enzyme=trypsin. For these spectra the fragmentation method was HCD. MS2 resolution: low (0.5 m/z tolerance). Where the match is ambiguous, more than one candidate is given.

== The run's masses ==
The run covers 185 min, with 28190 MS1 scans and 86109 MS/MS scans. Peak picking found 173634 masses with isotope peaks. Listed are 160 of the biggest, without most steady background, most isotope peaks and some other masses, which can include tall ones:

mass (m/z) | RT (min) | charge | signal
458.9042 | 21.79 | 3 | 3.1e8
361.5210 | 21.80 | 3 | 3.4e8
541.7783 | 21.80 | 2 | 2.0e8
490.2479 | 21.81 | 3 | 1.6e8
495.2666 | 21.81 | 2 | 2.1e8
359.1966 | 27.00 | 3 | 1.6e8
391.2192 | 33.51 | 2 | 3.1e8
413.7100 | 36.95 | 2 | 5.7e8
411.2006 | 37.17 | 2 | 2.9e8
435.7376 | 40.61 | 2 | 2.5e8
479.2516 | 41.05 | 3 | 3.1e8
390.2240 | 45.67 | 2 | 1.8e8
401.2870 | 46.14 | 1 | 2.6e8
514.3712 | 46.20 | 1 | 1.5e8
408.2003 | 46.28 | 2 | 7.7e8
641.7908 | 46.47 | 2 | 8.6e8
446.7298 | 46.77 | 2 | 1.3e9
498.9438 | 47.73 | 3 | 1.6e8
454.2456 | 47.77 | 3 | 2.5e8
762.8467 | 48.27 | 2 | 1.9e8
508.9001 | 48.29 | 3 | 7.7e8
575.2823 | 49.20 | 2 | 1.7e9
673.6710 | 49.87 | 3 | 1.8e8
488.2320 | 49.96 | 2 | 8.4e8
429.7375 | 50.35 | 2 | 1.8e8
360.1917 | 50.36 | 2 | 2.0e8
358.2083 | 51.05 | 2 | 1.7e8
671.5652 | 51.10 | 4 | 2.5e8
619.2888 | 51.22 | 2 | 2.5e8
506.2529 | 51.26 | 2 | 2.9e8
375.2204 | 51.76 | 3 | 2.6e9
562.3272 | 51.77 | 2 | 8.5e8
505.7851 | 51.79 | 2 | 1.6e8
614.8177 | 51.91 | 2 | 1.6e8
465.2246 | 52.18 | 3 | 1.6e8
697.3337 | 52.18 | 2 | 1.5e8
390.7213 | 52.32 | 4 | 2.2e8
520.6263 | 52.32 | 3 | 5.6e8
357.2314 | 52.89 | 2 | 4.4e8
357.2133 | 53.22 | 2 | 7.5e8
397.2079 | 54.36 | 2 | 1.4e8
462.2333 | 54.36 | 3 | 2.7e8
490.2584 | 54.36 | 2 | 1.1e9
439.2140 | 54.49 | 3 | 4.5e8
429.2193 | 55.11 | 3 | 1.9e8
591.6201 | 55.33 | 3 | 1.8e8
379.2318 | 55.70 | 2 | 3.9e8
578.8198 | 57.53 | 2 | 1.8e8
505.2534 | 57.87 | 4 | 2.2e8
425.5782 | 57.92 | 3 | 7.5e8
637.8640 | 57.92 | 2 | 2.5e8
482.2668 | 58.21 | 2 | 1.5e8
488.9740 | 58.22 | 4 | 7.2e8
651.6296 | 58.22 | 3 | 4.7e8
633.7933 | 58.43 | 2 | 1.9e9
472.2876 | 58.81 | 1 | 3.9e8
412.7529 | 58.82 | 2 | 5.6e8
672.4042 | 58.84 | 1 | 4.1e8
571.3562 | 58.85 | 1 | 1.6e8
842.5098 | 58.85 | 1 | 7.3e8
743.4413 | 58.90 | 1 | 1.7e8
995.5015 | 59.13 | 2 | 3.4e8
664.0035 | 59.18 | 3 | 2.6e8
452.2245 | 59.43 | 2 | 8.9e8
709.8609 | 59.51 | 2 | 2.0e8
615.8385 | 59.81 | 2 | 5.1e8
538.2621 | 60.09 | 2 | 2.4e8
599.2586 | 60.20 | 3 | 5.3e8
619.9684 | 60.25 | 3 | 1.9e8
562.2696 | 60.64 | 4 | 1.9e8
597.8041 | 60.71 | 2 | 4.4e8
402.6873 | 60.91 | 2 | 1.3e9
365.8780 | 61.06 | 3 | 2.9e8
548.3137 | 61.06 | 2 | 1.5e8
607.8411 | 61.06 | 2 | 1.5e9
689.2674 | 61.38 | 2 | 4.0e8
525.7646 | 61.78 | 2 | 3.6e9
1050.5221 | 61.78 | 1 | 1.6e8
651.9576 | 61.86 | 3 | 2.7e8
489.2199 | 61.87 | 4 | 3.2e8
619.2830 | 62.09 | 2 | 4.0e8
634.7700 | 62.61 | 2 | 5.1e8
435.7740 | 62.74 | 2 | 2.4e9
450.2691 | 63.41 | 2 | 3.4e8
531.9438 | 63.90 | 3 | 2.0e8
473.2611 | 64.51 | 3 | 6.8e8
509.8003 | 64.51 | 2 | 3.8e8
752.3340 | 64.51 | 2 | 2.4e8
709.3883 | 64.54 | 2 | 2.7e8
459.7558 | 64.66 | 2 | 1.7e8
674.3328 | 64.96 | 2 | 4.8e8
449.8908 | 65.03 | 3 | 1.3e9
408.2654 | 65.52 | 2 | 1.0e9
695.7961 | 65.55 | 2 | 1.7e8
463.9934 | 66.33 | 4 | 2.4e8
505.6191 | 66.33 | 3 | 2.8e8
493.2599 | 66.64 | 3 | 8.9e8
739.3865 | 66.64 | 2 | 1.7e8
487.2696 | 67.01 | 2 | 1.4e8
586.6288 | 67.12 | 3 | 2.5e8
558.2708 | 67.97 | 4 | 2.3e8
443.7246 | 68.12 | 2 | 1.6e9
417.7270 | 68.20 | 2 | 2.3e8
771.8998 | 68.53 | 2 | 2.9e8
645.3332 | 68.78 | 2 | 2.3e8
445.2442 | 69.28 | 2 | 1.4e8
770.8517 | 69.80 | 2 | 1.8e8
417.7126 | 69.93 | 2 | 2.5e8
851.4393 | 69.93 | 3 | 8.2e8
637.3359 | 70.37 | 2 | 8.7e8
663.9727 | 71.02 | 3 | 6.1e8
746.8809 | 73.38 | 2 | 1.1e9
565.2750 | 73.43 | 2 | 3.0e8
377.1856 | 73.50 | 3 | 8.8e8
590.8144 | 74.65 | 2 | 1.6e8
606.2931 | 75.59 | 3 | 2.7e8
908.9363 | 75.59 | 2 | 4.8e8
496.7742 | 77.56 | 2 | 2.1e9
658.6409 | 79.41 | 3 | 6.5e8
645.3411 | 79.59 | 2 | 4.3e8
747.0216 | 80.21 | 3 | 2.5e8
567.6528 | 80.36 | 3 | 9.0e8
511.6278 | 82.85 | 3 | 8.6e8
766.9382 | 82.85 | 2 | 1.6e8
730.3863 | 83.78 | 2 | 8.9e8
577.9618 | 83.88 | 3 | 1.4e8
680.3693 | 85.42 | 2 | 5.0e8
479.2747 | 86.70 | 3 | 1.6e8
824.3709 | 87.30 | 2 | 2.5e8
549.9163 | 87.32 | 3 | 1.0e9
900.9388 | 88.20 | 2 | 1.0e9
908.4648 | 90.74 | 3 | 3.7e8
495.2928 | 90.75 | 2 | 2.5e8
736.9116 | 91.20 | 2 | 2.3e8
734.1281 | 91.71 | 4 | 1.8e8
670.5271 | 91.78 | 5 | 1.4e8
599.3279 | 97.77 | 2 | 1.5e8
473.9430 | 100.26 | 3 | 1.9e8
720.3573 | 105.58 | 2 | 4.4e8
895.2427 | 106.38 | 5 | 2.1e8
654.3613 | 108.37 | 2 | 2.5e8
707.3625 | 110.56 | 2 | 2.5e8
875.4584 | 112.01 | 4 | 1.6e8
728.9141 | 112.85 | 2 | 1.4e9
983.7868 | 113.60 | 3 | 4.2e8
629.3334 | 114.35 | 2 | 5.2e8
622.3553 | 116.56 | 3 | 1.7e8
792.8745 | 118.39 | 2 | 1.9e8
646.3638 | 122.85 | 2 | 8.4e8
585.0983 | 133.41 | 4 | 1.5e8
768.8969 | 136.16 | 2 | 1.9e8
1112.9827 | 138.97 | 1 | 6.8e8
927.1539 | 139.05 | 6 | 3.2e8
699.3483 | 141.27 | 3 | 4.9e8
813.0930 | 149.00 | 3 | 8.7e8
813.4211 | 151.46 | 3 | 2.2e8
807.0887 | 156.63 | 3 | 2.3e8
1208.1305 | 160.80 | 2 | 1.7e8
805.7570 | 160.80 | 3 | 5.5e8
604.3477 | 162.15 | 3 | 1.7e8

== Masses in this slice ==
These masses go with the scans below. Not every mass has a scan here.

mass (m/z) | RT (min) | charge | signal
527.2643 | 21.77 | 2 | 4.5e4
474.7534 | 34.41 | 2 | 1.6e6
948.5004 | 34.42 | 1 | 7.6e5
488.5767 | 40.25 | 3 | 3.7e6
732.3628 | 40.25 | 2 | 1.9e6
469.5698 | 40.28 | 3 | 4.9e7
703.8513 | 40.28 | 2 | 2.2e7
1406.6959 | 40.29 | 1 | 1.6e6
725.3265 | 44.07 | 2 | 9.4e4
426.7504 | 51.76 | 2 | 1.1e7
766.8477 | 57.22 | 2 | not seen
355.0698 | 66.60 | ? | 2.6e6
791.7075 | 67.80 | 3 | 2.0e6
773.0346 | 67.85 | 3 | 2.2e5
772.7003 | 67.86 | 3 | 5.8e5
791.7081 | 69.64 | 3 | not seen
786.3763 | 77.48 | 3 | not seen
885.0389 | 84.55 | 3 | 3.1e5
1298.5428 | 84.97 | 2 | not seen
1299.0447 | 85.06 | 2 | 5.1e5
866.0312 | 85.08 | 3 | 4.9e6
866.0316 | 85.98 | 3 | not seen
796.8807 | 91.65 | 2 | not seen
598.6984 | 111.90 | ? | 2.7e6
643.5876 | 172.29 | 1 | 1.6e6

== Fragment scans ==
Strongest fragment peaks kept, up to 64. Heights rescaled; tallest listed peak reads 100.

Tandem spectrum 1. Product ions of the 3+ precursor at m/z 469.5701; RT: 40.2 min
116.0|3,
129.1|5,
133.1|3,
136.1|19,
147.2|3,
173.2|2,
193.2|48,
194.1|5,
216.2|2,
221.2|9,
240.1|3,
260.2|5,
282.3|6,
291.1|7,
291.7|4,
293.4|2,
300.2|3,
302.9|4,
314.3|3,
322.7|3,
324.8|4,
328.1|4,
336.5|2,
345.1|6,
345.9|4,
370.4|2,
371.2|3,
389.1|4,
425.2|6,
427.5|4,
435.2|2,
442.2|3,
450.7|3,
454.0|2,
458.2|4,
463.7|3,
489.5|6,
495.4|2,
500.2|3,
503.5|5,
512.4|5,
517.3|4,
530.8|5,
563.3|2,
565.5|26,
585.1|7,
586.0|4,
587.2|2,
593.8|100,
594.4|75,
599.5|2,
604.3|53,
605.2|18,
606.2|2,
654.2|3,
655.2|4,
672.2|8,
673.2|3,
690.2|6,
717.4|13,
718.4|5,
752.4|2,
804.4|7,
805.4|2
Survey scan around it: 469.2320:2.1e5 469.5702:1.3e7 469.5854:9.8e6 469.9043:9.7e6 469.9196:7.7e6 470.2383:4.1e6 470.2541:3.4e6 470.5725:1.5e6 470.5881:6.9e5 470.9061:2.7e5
Peaks accounted for: b2-H2O (240.1), y2 (260.2), y3-H2O (371.2), y3 (389.1), b4-H2O (425.2), y4 (517.3), b10-H2O(2+) (565.5), y5-NH3 (587.2), y5 (604.3), y5+i (605.2), b6-H2O (672.2), b6 (690.2), y6 (717.4), y6+i (718.4), y7 (804.4), y7+i (805.4)
ID: EKGQC(cam)SISQELK
Assignment confidence: very strong, 99%

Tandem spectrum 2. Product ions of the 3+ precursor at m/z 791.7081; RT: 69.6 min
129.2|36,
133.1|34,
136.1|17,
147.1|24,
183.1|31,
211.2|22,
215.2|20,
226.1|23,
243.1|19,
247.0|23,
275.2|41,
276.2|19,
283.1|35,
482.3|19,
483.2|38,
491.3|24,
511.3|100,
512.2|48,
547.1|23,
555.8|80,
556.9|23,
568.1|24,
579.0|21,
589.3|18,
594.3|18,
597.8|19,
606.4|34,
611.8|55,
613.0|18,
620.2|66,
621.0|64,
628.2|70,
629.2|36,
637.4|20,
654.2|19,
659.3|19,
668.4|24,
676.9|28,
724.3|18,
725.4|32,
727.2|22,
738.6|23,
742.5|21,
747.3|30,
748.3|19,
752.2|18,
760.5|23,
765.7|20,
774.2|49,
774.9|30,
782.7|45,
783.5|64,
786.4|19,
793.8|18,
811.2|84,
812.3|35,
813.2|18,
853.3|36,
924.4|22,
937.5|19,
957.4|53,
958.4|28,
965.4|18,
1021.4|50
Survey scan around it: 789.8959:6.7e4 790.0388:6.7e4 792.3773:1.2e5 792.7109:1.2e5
Peaks accounted for: y1 (147.1), a3 (247.0), b3 (275.2), b9(2+) (491.3), y9(2+) (511.3), b10(2+) (555.8), b11(2+) (620.2), b6 (628.2), b6+i (629.2), b12(2+) (676.9), y6 (724.3), b13(2+) (725.4), y7 (811.2), y7+i (812.3), b8 (853.3), y8 (924.4), y9 (1021.4)
ID: GGC(cam)PK(cam)APQQEELPLSSDM(ox)VEK
Assignment confidence: moderate, 65%

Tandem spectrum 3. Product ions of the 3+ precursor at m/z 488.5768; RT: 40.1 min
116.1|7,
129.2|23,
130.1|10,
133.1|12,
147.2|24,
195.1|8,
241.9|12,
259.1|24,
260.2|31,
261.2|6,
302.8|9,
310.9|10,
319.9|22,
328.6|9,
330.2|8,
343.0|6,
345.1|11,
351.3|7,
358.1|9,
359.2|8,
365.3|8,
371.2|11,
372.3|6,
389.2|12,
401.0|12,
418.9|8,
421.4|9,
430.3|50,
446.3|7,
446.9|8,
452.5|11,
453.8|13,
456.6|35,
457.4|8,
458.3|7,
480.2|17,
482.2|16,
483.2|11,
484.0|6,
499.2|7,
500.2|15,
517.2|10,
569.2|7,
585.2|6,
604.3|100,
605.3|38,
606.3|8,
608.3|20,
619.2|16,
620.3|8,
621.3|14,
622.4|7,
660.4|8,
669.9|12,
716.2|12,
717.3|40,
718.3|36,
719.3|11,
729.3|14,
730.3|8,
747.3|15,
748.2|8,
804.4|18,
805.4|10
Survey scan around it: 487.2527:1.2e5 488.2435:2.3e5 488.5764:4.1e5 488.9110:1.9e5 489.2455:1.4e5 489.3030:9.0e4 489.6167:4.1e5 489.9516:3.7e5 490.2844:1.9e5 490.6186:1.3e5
Peaks accounted for: y1 (147.2), y3(2+) (195.1), y4(2+) (259.1), y2 (260.2), y5(2+) (302.8), y3-H2O (371.2), y3 (389.2), b4-H2O (482.2), y4-H2O (499.2), b4 (500.2), y4 (517.2), y5 (604.3), y5+i (605.3), y6 (717.3), b6-H2O (729.3), b6 (747.3), b6+i (748.2), y7 (804.4), y7+i (805.4)
ID: EK(cam)GQC(cam)SISQELK
Assignment confidence: weak, 50%
Other contenders: (cam)-EKGQC(cam)SISQELK (very weak, 20%)

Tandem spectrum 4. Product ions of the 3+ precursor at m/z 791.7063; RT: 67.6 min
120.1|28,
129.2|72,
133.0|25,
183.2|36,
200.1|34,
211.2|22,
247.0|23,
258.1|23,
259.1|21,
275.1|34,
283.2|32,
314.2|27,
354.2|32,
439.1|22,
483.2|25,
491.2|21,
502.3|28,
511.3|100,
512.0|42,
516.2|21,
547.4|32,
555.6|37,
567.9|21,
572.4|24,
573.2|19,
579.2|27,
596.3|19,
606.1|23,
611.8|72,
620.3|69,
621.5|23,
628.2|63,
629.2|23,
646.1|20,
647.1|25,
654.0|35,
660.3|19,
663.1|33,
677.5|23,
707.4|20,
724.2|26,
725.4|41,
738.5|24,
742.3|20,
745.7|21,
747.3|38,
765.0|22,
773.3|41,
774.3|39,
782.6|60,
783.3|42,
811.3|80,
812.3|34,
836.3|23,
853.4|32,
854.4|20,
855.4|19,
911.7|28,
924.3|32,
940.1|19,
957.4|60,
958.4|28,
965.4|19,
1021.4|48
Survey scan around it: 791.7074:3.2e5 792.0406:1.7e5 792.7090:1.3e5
Peaks accounted for: a3 (247.0), y2-H2O (258.1), b3 (275.1), b9(2+) (491.2), y9(2+) (511.3), b10(2+) (555.6), y10(2+) (567.9), b11(2+) (620.3), b6 (628.2), b6+i (629.2), y6 (724.2), b13(2+) or b7 (725.4), y7 (811.3), y7+i (812.3), b8-NH3 (836.3), b8 (853.4), b8+i (854.4), y8 (924.3), y9 (1021.4)
ID: GGC(cam)PK(cam)APQQEELPLSSDM(ox)VEK
Assignment confidence: moderate, 65%
Other contenders: (cam)-GGC(cam)PKAPQQEELPLSSDM(ox)VEK (very weak, 5%)

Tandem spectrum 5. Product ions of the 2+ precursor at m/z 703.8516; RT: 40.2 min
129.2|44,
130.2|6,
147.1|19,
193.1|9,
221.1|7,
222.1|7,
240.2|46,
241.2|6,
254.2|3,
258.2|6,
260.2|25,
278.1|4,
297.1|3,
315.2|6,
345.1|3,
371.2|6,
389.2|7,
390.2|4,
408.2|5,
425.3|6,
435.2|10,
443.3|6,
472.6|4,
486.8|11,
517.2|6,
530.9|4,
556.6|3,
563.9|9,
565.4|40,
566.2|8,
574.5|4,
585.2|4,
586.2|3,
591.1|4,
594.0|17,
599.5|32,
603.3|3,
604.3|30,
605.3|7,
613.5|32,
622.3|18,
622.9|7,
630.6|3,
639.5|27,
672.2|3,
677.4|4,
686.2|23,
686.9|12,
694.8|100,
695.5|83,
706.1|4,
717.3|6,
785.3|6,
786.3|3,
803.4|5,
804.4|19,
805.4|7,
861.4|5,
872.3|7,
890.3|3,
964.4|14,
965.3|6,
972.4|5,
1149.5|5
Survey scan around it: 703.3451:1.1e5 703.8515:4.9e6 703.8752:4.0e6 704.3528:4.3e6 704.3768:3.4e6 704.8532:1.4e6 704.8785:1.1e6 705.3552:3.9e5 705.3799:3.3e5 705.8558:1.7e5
The same neutral mass as scan 1, in a different charge state and at about the same time. Shared peaks include scan 1's y2, y3, y4, y5, y6 and y7.
Peaks accounted for: y1-H2O (129.2), y1 (147.1), b2-H2O (240.2), b2 (258.2), y2 (260.2), b3-H2O (297.1), b3 (315.2), y3-H2O (371.2), y3 (389.2), b4-H2O (425.3), b4 (443.3), y4 (517.2), b5-H2O (585.2), b5 (603.3), y5 (604.3), y5+i (605.3), y11(2+) (639.5), b6-H2O (672.2), parent-H2O(2+) (694.8), y6 (717.3), b7-H2O (785.3), b7 (803.4), y7 (804.4), y7+i (805.4), b8-H2O (872.3), b8 (890.3), y8 (964.4), y8+i (965.3), y10 (1149.5)
ID: EKGQC(cam)SISQELK
Assignment confidence: very strong, 99%

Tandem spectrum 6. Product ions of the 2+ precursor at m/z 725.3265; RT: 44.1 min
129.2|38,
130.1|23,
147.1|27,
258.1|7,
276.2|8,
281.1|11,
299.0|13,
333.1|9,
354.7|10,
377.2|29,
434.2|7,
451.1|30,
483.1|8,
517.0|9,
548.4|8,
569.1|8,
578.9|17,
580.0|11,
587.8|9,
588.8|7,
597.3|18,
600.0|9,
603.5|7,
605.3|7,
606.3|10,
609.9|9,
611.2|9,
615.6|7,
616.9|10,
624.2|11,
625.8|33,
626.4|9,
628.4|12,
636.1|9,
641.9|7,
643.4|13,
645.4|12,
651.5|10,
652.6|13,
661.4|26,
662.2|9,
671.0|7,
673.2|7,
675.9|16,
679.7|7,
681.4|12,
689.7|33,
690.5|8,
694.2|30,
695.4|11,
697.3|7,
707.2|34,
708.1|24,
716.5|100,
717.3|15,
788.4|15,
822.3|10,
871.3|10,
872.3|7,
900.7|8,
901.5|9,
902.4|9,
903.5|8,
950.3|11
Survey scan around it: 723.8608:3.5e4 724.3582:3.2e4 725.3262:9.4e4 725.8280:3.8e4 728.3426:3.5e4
Peaks accounted for: b2 (129.2), y1 (147.1), y2-H2O (258.1), y2 (276.2), y3 (377.2), b6-NH3 (483.1), b7-NH3 (611.2), y11(2+) (625.8), b7 (628.4), y12(2+) (661.4), y13(2+) (689.7), y6 (694.2), y6+i (695.4), parent-H2O(2+) (716.5), y7 (822.3), b9 (871.3), b9+i (872.3), y8 (950.3)
ID: AGANGEQKDSDTEK
Assignment confidence: very strong, 99%

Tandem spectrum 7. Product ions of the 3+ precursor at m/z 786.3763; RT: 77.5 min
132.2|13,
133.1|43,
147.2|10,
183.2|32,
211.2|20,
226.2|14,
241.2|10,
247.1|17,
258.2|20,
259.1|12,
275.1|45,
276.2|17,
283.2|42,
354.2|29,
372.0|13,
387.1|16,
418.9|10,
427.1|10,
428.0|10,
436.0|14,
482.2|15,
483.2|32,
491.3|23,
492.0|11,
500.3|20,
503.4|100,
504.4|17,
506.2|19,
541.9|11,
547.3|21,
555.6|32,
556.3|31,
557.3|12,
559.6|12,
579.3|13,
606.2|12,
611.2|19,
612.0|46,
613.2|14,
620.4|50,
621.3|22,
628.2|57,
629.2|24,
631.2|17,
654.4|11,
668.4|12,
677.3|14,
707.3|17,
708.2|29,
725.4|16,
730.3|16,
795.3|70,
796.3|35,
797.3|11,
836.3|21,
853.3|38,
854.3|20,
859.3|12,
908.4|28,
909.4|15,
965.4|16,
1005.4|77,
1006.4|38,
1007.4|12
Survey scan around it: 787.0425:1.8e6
Peaks accounted for: y1 (147.2), a3 (247.1), b3 (275.1), b4 (372.0), b8(2+) (427.1), b9(2+) (491.3), y9(2+) (503.4), y4 (506.2), b10(2+) (555.6), b6-NH3 or b11-H2O(2+) (611.2), b11(2+) (620.4), y5 (621.3), b6 (628.2), b6+i (629.2), b12(2+) (677.3), b7-H2O (707.3), y6 (708.2), b7 or b13(2+) (725.4), y7 (795.3), y7+i (796.3), b8-NH3 (836.3), b8 (853.3), b8+i (854.3), y8 (908.4), y8+i (909.4), y9 (1005.4), y9+i (1006.4)
ID: GGC(cam)PK(cam)APQQEELPLSSDMVEK
Assignment confidence: moderate, 65%

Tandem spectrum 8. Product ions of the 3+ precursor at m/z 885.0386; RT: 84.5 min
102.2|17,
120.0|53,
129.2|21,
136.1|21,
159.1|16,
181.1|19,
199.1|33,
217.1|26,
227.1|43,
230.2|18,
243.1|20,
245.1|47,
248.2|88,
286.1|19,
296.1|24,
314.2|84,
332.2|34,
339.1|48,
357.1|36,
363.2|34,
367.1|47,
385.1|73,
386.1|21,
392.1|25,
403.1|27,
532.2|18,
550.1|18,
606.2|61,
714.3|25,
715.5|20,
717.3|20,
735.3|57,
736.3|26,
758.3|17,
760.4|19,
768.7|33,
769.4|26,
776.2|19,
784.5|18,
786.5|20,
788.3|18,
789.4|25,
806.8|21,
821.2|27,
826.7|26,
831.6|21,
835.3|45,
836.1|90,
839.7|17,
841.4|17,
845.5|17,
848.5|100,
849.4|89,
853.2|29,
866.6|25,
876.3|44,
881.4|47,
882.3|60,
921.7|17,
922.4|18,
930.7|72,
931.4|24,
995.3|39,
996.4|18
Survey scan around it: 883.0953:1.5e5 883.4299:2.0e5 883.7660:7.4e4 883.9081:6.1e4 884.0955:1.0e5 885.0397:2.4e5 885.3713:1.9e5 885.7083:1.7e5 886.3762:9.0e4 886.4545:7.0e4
Peaks accounted for: immonium F (120.0), immonium Y (136.1), a2 (217.1), b2-H2O (227.1), y2-H2O (230.2), b2 (245.1), y2 (248.2), b3 (332.2), y3 (363.2), b4-H2O (385.1), b4-H2O+i (386.1), b4 (403.1), b5-H2O (532.2), b5 (550.1), y5 (606.2), y6-H2O (717.3), y6 (735.3), y6+i (736.3), b7-H2O (776.2), y7 (848.5), y14(2+) (930.7), y8 or y15(2+) (995.3)
ID: EDSAFDEYC(cam)NK(cam)NQFLENEDTK
Assignment confidence: moderate, 70%

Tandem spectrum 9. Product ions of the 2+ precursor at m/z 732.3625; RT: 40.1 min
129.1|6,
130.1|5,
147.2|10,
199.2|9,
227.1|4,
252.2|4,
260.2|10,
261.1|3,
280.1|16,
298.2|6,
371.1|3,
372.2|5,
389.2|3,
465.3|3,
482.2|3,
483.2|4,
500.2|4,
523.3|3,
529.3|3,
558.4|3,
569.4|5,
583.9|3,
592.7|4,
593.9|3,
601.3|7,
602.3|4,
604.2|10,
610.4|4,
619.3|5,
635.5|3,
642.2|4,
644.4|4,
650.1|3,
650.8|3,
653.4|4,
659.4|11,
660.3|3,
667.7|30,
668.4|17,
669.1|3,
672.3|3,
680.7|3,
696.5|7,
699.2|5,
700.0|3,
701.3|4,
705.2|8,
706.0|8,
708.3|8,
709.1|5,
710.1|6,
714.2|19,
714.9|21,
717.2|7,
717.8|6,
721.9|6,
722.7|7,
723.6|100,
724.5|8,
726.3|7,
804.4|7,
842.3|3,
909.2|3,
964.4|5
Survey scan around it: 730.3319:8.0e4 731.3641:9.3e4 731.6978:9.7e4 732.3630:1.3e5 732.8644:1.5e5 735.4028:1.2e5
Peaks accounted for: y1-H2O (129.1), y1 (147.2), y2 (260.2), b2-NH3 (298.2), y3-H2O (371.1), y3 (389.2), b4-H2O (482.2), b4-NH3 (483.2), y5 (604.2), b5-H2O (642.2), y11(2+) (667.7), parent-H2O(2+) (723.6), y7 (804.4), b7-H2O (842.3), y8 (964.4)
ID: EK(cam)GQC(cam)SISQELK
Assignment confidence: weak, 45%
Other contenders: (cam)-EKGQC(cam)SISQELK (very weak, 30%)

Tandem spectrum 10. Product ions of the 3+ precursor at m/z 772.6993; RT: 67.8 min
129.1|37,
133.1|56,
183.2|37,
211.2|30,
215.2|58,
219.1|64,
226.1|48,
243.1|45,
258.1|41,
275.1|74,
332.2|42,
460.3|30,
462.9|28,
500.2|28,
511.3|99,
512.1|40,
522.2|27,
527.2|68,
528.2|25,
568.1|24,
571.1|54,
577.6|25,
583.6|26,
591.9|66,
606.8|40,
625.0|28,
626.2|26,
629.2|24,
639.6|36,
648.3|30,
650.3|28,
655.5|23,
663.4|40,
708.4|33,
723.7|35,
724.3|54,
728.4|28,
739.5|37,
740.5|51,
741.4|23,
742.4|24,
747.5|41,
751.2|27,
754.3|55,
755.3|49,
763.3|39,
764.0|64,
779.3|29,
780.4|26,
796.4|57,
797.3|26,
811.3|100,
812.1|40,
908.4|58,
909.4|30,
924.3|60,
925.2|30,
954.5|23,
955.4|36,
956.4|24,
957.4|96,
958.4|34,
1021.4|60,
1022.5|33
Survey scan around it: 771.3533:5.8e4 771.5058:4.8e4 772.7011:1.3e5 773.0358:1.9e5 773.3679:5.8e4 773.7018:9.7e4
Peaks accounted for: b3 (275.1), b9(2+) or y8(2+) (462.9), b5 (500.2), y4 (522.2), b10(2+) (527.2), y10(2+) (568.1), b6 (571.1), b11(2+) (591.9), b12(2+) (648.3), b7-H2O (650.3), y6 (724.3), b8-NH3 (779.3), b8 (796.4), b8+i (797.3), y7 (811.3), y7+i (812.1), y8 or b9 (924.3), y9 (1021.4), y9+i (1022.5)
ID: GGC(cam)PKAPQQEELPLSSDM(ox)VEK
Assignment confidence: very strong, 99%

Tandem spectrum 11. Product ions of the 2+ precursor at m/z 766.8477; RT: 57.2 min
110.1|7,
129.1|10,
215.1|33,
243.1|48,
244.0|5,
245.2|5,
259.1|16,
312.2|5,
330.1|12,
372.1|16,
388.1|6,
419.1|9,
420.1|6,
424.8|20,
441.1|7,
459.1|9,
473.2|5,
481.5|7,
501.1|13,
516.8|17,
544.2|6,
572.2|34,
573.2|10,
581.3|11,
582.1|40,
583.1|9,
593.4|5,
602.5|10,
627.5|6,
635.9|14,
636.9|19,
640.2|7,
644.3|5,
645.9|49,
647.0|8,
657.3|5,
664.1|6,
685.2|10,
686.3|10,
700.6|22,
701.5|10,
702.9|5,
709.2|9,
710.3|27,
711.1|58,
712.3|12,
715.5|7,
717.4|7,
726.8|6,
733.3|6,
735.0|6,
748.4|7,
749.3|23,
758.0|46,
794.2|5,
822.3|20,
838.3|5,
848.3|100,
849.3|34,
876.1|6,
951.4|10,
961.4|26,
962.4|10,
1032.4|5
Peaks accounted for: immonium H (110.1), a2 (215.1), b2 (243.1), b3 (372.1), y3 (419.1), y6(2+) (424.8), a4 (473.2), b4 (501.1), y8(2+) (516.8), a5 (544.2), b5 (572.2), b5+i (573.2), y9(2+) (581.3), y4 (582.1), y4+i (583.1), b10(2+) (635.9), y10-H2O(2+) (636.9), y10(2+) (645.9), a6 (657.3), b6 (685.2), y11(2+) (710.3), y5 (711.1), y5+i (712.3), parent-H2O(2+) (758.0), b7 (822.3), y6 (848.3), y6+i (849.3), b8 (951.4), y7 (961.4), y7+i (962.4), y8 (1032.4)
ID: LEEEALHEYRED
Assignment confidence: very strong, 99%

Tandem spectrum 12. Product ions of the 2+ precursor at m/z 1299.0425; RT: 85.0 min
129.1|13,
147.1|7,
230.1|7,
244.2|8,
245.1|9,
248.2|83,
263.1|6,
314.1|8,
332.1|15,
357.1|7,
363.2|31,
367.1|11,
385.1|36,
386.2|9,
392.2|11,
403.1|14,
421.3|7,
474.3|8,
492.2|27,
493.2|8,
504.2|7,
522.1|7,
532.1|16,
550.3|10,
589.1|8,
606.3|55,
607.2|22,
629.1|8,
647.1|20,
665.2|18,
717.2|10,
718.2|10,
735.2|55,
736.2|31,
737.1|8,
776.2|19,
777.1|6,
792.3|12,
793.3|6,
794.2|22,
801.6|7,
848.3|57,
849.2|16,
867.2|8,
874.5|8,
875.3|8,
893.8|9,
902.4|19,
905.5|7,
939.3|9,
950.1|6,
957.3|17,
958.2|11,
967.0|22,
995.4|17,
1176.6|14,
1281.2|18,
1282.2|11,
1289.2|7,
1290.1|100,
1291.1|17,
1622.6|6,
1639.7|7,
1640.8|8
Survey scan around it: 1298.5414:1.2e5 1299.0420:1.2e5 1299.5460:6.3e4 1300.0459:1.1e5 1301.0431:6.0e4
Peaks accounted for: y1-H2O (129.1), y1 (147.1), y2-H2O (230.1), b2 (245.1), y2 (248.2), b3-H2O (314.1), b3 (332.1), y3 (363.2), b4-H2O (385.1), b4-H2O+i (386.2), b4 (403.1), y4-H2O (474.3), y4 (492.2), y4+i (493.2), a5 (522.1), b5-H2O (532.1), b5 (550.3), y5-NH3 (589.1), y5 (606.3), y5+i (607.2), b6-H2O (647.1), b6 (665.2), y6-H2O (717.2), y6 (735.2), y6+i (736.2), b7-H2O (776.2), b7-H2O+i (777.1), b7 (794.2), y7 (848.3), y7+i (849.2), y14(2+) (902.4), b8-H2O (939.3), b8 (957.3), b8+i (958.2), y8 (995.4), y19(2+) (1176.6), y13-NH3 (1622.6), y13 (1639.7), y13+i (1640.8)
ID: EDSAFDEYC(cam)NKNQFLENEDTK at M+1
Assignment confidence: strong, 85%
Other contenders: EDSAFDEYC(cam)N(deam)KNQFLENEDTK (very weak, 5%)

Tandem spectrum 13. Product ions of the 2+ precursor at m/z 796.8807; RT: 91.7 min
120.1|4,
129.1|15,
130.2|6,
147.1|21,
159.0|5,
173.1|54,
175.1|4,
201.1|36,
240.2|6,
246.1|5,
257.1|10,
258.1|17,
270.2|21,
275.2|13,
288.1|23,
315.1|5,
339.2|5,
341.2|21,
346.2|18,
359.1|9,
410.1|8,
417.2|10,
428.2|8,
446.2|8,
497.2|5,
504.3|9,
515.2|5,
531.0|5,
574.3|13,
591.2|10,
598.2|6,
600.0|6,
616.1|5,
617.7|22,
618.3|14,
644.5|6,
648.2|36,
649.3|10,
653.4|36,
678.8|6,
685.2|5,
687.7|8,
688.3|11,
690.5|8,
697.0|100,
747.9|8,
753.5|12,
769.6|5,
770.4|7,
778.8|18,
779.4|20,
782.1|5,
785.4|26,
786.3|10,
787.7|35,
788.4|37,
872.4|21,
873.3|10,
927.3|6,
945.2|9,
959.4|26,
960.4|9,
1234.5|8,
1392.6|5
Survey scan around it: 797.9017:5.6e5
Peaks accounted for: y1-H2O (129.1), y1 (147.1), a2 (173.1), b2 (201.1), y2-H2O (257.1), y2-NH3 (258.1), b3-H2O (270.2), y2 (275.2), b3 (288.1), b4-H2O (341.2), y3 (346.2), b4 (359.1), y4 (417.2), b5-H2O (428.2), b5 (446.2), y5 (504.3), b6-H2O (515.2), y11(2+) (531.0), y12(2+) or y6-NH3 (574.3), y6 (591.2), b7-H2O (616.1), y13(2+) (617.7), y14-H2O(2+) (644.5), y7 (648.2), y7+i (649.3), y14(2+) (653.4), y15(2+) (697.0), y16(2+) (753.5), y8 (785.4), y8+i (786.3), parent-H2O(2+) (787.7), y9 (872.4), y9+i (873.3), b10-H2O (927.3), y10 (959.4), y10+i (960.4), y13 (1234.5), y15 (1392.6)
ID: SLSASSTSSHGSSAAQK
Assignment confidence: very strong, 99%

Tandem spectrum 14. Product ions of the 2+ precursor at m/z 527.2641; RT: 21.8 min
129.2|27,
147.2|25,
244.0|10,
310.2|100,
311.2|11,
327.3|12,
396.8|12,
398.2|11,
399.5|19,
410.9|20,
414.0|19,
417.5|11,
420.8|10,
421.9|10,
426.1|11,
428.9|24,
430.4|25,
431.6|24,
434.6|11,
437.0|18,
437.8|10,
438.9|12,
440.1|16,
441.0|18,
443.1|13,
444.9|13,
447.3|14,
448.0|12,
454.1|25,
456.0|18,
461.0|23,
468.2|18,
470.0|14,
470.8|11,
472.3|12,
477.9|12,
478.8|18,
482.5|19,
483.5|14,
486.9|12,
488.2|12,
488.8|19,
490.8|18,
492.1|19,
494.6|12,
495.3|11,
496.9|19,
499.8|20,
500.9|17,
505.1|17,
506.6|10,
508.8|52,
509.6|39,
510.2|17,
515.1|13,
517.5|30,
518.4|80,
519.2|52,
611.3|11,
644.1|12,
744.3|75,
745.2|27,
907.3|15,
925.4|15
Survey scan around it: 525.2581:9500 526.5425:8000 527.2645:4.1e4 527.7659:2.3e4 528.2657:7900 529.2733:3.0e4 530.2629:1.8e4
Peaks accounted for: y1-H2O (129.2), y1 (147.2), y2 (310.2), b3 (443.1), parent-H2O(2+) (518.4), y5 or b5-H2O (611.3), b6 (744.3), b6+i (745.2), y7 (925.4)
ID: KEK(cam)GEDYK
Assignment confidence: very weak, 35%

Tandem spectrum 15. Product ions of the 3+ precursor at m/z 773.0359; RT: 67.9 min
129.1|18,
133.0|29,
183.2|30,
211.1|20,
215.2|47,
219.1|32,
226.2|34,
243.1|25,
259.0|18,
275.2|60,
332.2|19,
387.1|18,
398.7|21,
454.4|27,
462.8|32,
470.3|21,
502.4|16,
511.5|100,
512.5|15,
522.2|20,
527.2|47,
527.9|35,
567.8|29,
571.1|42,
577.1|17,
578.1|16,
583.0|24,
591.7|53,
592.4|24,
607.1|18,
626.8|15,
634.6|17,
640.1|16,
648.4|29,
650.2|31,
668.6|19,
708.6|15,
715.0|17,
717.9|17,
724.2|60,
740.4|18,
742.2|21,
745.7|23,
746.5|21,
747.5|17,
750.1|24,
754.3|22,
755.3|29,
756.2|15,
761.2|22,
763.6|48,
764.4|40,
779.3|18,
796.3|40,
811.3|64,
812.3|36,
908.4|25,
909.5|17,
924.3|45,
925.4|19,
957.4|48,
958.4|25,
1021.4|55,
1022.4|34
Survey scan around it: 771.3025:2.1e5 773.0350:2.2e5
Peaks accounted for: y2-NH3 (259.0), b8(2+) (398.7), b9(2+) or y8(2+) (462.8), y4 (522.2), b10(2+) (527.2), y10(2+) (567.8), b6 (571.1), b11(2+) (591.7), b12(2+) (648.4), b7-H2O (650.2), y6 (724.2), b8-NH3 (779.3), b8 (796.3), y7 (811.3), y7+i (812.3), y8 or b9 (924.3), y9 (1021.4), y9+i (1022.4)
ID: GGC(cam)PKAPQQEELPLSSDM(ox)VEK at M+1
Assignment confidence: very strong, 99%

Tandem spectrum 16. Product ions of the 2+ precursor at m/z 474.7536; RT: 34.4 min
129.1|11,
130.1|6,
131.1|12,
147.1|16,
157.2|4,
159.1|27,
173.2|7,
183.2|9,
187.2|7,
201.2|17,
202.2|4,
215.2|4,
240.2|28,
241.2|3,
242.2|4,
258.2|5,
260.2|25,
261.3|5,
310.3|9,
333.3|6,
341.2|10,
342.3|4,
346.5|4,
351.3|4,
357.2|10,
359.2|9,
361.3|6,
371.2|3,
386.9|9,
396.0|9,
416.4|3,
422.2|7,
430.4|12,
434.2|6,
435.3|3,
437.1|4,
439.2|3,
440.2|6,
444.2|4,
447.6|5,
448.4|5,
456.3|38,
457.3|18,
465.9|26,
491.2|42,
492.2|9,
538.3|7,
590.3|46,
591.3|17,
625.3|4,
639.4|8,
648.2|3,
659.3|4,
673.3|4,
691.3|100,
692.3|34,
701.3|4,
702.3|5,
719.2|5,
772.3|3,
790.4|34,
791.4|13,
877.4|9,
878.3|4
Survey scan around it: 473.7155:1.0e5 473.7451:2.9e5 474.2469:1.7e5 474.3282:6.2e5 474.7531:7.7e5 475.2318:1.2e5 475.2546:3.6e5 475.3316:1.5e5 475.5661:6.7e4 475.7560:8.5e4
Peaks accounted for: y1-H2O (129.1), a2 (131.1), y1 (147.1), b2 (159.1), b3-H2O (240.2), y3 (333.3), b4-H2O (341.2), b4 (359.2), y8-H2O(2+) (386.9), y8(2+) (396.0), y4 (434.2), y9(2+) (439.2), b5-H2O (440.2), parent-H2O(2+) (465.9), y5 (491.2), y5+i (492.2), y6 (590.3), y6+i (591.3), y7 (691.3), y7+i (692.3), y8-H2O (772.3), y8 (790.4), y8+i (791.4), y9 (877.4), y9+i (878.3)
ID: ASVTVGTGEK
Assignment confidence: very strong, 99%

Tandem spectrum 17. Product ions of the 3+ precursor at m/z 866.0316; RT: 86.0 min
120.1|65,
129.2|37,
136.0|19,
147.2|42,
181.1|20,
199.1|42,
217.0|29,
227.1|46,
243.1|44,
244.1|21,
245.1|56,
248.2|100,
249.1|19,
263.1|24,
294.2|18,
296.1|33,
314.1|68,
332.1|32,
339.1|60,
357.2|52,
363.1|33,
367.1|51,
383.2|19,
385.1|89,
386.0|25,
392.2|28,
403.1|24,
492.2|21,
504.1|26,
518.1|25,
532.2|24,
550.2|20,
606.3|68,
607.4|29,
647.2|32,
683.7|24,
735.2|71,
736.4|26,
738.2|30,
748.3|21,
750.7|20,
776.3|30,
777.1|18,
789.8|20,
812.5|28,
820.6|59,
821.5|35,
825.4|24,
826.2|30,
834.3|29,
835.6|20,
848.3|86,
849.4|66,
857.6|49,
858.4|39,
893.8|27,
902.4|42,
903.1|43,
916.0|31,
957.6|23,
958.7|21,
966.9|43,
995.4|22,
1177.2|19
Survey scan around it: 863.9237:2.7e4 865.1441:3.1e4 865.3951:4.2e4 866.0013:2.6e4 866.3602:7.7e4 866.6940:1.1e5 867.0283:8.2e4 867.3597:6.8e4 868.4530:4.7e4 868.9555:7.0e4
Peaks accounted for: immonium F (120.1), immonium Y (136.0), y1 (147.2), a2 (217.0), b2 (245.1), y2 (248.2), b3 (332.1), y3 (363.1), b4-H2O (385.1), b4-H2O+i (386.0), b4 (403.1), y4 (492.2), b5-H2O (532.2), b5 (550.2), y5 (606.3), y5+i (607.4), b6-H2O (647.2), y11(2+) (683.7), y6 (735.2), y6+i (736.4), y13(2+) (820.6), y7 (848.3), y14(2+) (902.4), y15-H2O(2+) or b8 (957.6), y15(2+) (966.9), y8 (995.4)
ID: EDSAFDEYC(cam)NKNQFLENEDTK
Assignment confidence: very strong, 99%

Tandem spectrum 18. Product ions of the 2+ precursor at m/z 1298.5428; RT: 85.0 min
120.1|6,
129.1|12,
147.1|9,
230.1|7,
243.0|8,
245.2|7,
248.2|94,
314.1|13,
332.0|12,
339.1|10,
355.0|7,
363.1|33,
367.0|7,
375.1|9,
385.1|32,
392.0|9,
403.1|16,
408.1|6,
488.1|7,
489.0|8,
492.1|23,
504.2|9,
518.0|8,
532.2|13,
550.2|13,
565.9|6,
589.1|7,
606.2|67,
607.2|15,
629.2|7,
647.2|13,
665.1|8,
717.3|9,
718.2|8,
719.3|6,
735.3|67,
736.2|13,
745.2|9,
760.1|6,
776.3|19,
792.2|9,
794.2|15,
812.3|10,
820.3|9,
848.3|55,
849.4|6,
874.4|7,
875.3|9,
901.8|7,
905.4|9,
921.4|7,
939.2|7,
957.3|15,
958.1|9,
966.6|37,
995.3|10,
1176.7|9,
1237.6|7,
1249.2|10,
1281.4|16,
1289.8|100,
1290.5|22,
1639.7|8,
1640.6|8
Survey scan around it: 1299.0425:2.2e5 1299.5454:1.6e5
Same neutral mass as scan 17, at another charge. Shared peaks include that scan's y3, y4, y5, y6, y7, y8, y13(2+) and y15(2+).
Peaks accounted for: immonium F (120.1), y1-H2O (129.1), y1 (147.1), y2-H2O (230.1), b2 (245.2), y2 (248.2), b3-H2O (314.1), b3 (332.0), y3 (363.1), a4 (375.1), b4-H2O (385.1), b4 (403.1), y4 (492.1), b5-H2O (532.2), b5 (550.2), y5-NH3 (589.1), y5 (606.2), y5+i (607.2), b6-H2O (647.2), b6 (665.1), y6-H2O (717.3), y6 (735.3), y6+i (736.2), b7-H2O (776.3), b7 (794.2), y13(2+) (820.3), y7 (848.3), y7+i (849.4), y14(2+) (901.8), b8-H2O (939.2), b8 (957.3), b8+i (958.1), y15(2+) (966.6), y8 (995.3), y19(2+) (1176.7), y10 (1237.6), parent-H2O(2+) (1289.8), y13 (1639.7), y13+i (1640.6)
ID: EDSAFDEYC(cam)NKNQFLENEDTK
Assignment confidence: very strong, 99%

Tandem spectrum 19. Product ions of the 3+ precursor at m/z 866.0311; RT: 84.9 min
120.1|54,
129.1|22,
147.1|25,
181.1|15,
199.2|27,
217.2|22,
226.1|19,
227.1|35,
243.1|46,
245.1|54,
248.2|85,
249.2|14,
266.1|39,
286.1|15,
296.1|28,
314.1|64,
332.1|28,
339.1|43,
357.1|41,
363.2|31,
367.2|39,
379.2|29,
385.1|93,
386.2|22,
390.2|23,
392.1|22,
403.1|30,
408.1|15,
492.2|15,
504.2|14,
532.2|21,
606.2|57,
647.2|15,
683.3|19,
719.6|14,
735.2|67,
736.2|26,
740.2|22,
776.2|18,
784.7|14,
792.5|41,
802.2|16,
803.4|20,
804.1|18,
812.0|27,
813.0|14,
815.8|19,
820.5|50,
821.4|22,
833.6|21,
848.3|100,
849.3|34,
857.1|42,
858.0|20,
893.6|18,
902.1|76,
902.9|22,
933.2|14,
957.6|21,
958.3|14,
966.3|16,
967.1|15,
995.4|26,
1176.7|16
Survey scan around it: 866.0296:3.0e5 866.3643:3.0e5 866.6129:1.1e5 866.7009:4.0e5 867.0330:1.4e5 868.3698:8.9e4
The same neutral mass as scan 18, at another charge and at about the same time. The peaks in common include scan 18's y5, y6, y7, y8, y13(2+), y14(2+), y15(2+) and y19(2+).
Peaks accounted for: immonium F (120.1), y1-H2O (129.1), y1 (147.1), b2-H2O (227.1), b2 (245.1), y2 (248.2), b3 (332.1), y3 (363.2), b4-H2O (385.1), b4-H2O+i (386.2), b4 (403.1), y4 (492.2), b5-H2O (532.2), y5 (606.2), b6-H2O (647.2), y11(2+) or y16(3+) (683.3), y6 (735.2), y6+i (736.2), y12(2+) (740.2), b7-H2O (776.2), y19(3+) (784.7), y13(2+) (820.5), y7 (848.3), y7+i (849.3), y14(2+) (902.1), y15(2+) (966.3), y8 (995.4), y19(2+) (1176.7)
ID: EDSAFDEYC(cam)NKNQFLENEDTK
Assignment confidence: very strong, 99%

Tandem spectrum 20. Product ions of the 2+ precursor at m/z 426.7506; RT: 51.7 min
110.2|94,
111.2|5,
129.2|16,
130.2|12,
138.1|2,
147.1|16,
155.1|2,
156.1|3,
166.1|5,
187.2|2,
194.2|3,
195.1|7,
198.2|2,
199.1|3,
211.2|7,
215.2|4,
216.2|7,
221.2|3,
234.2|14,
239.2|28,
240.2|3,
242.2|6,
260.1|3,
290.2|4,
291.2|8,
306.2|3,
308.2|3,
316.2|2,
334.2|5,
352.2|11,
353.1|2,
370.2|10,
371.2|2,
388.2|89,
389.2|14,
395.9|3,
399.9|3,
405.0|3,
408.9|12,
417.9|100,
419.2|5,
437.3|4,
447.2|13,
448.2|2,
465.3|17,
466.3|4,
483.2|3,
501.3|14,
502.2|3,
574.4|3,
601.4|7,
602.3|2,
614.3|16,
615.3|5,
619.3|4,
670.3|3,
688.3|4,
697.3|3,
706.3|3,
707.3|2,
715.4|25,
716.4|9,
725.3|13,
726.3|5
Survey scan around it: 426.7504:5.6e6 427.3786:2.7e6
Peaks accounted for: y1-H2O (129.2), y1 (147.1), a2 (211.2), y2-H2O (216.2), y2 (234.2), b2 (239.2), y3 (291.2), b3-H2O (334.2), b3 (352.2), b3+i (353.1), y4-H2O (370.2), y4 (388.2), y4+i (389.2), parent-H2O(2+) (417.9), a4 (437.3), b4-H2O (447.2), b4-H2O+i (448.2), b4 (465.3), b4+i (466.3), y5 (501.3), y5+i (502.2), b6-H2O (601.4), b6-H2O+i (602.3), y6 (614.3), y6+i (615.3), b6 (619.3), b7-H2O (688.3), y7 (715.4), y7+i (716.4)
ID: HTILPGSK
Assignment confidence: very strong, 99%

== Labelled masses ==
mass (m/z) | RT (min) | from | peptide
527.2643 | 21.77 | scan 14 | KEK(cam)GEDYK (only a guess)
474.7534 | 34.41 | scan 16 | ASVTVGTGEK
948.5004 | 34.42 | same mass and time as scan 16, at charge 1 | ASVTVGTGEK
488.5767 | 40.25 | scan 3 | EK(cam)GQC(cam)SISQELK (only a guess)
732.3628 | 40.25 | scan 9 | EK(cam)GQC(cam)SISQELK (only a guess)
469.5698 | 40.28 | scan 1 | EKGQC(cam)SISQELK
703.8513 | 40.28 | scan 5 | EKGQC(cam)SISQELK
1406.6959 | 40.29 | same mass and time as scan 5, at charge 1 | EKGQC(cam)SISQELK
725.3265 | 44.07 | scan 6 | AGANGEQKDSDTEK
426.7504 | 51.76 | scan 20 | HTILPGSK
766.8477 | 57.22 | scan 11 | LEEEALHEYRED
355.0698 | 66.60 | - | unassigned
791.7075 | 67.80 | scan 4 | GGC(cam)PK(cam)APQQEELPLSSDM(ox)VEK (uncertain)
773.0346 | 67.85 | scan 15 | GGC(cam)PKAPQQEELPLSSDM(ox)VEK at M+1
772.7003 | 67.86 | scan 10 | GGC(cam)PKAPQQEELPLSSDM(ox)VEK
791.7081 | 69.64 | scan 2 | GGC(cam)PK(cam)APQQEELPLSSDM(ox)VEK (uncertain)
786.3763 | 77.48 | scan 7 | GGC(cam)PK(cam)APQQEELPLSSDMVEK (uncertain)
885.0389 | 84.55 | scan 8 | EDSAFDEYC(cam)NK(cam)NQFLENEDTK (uncertain)
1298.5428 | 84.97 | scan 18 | EDSAFDEYC(cam)NKNQFLENEDTK
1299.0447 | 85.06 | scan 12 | EDSAFDEYC(cam)NKNQFLENEDTK at M+1
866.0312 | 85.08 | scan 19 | EDSAFDEYC(cam)NKNQFLENEDTK
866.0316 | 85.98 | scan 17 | EDSAFDEYC(cam)NKNQFLENEDTK
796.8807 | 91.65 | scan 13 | SLSASSTSSHGSSAAQK
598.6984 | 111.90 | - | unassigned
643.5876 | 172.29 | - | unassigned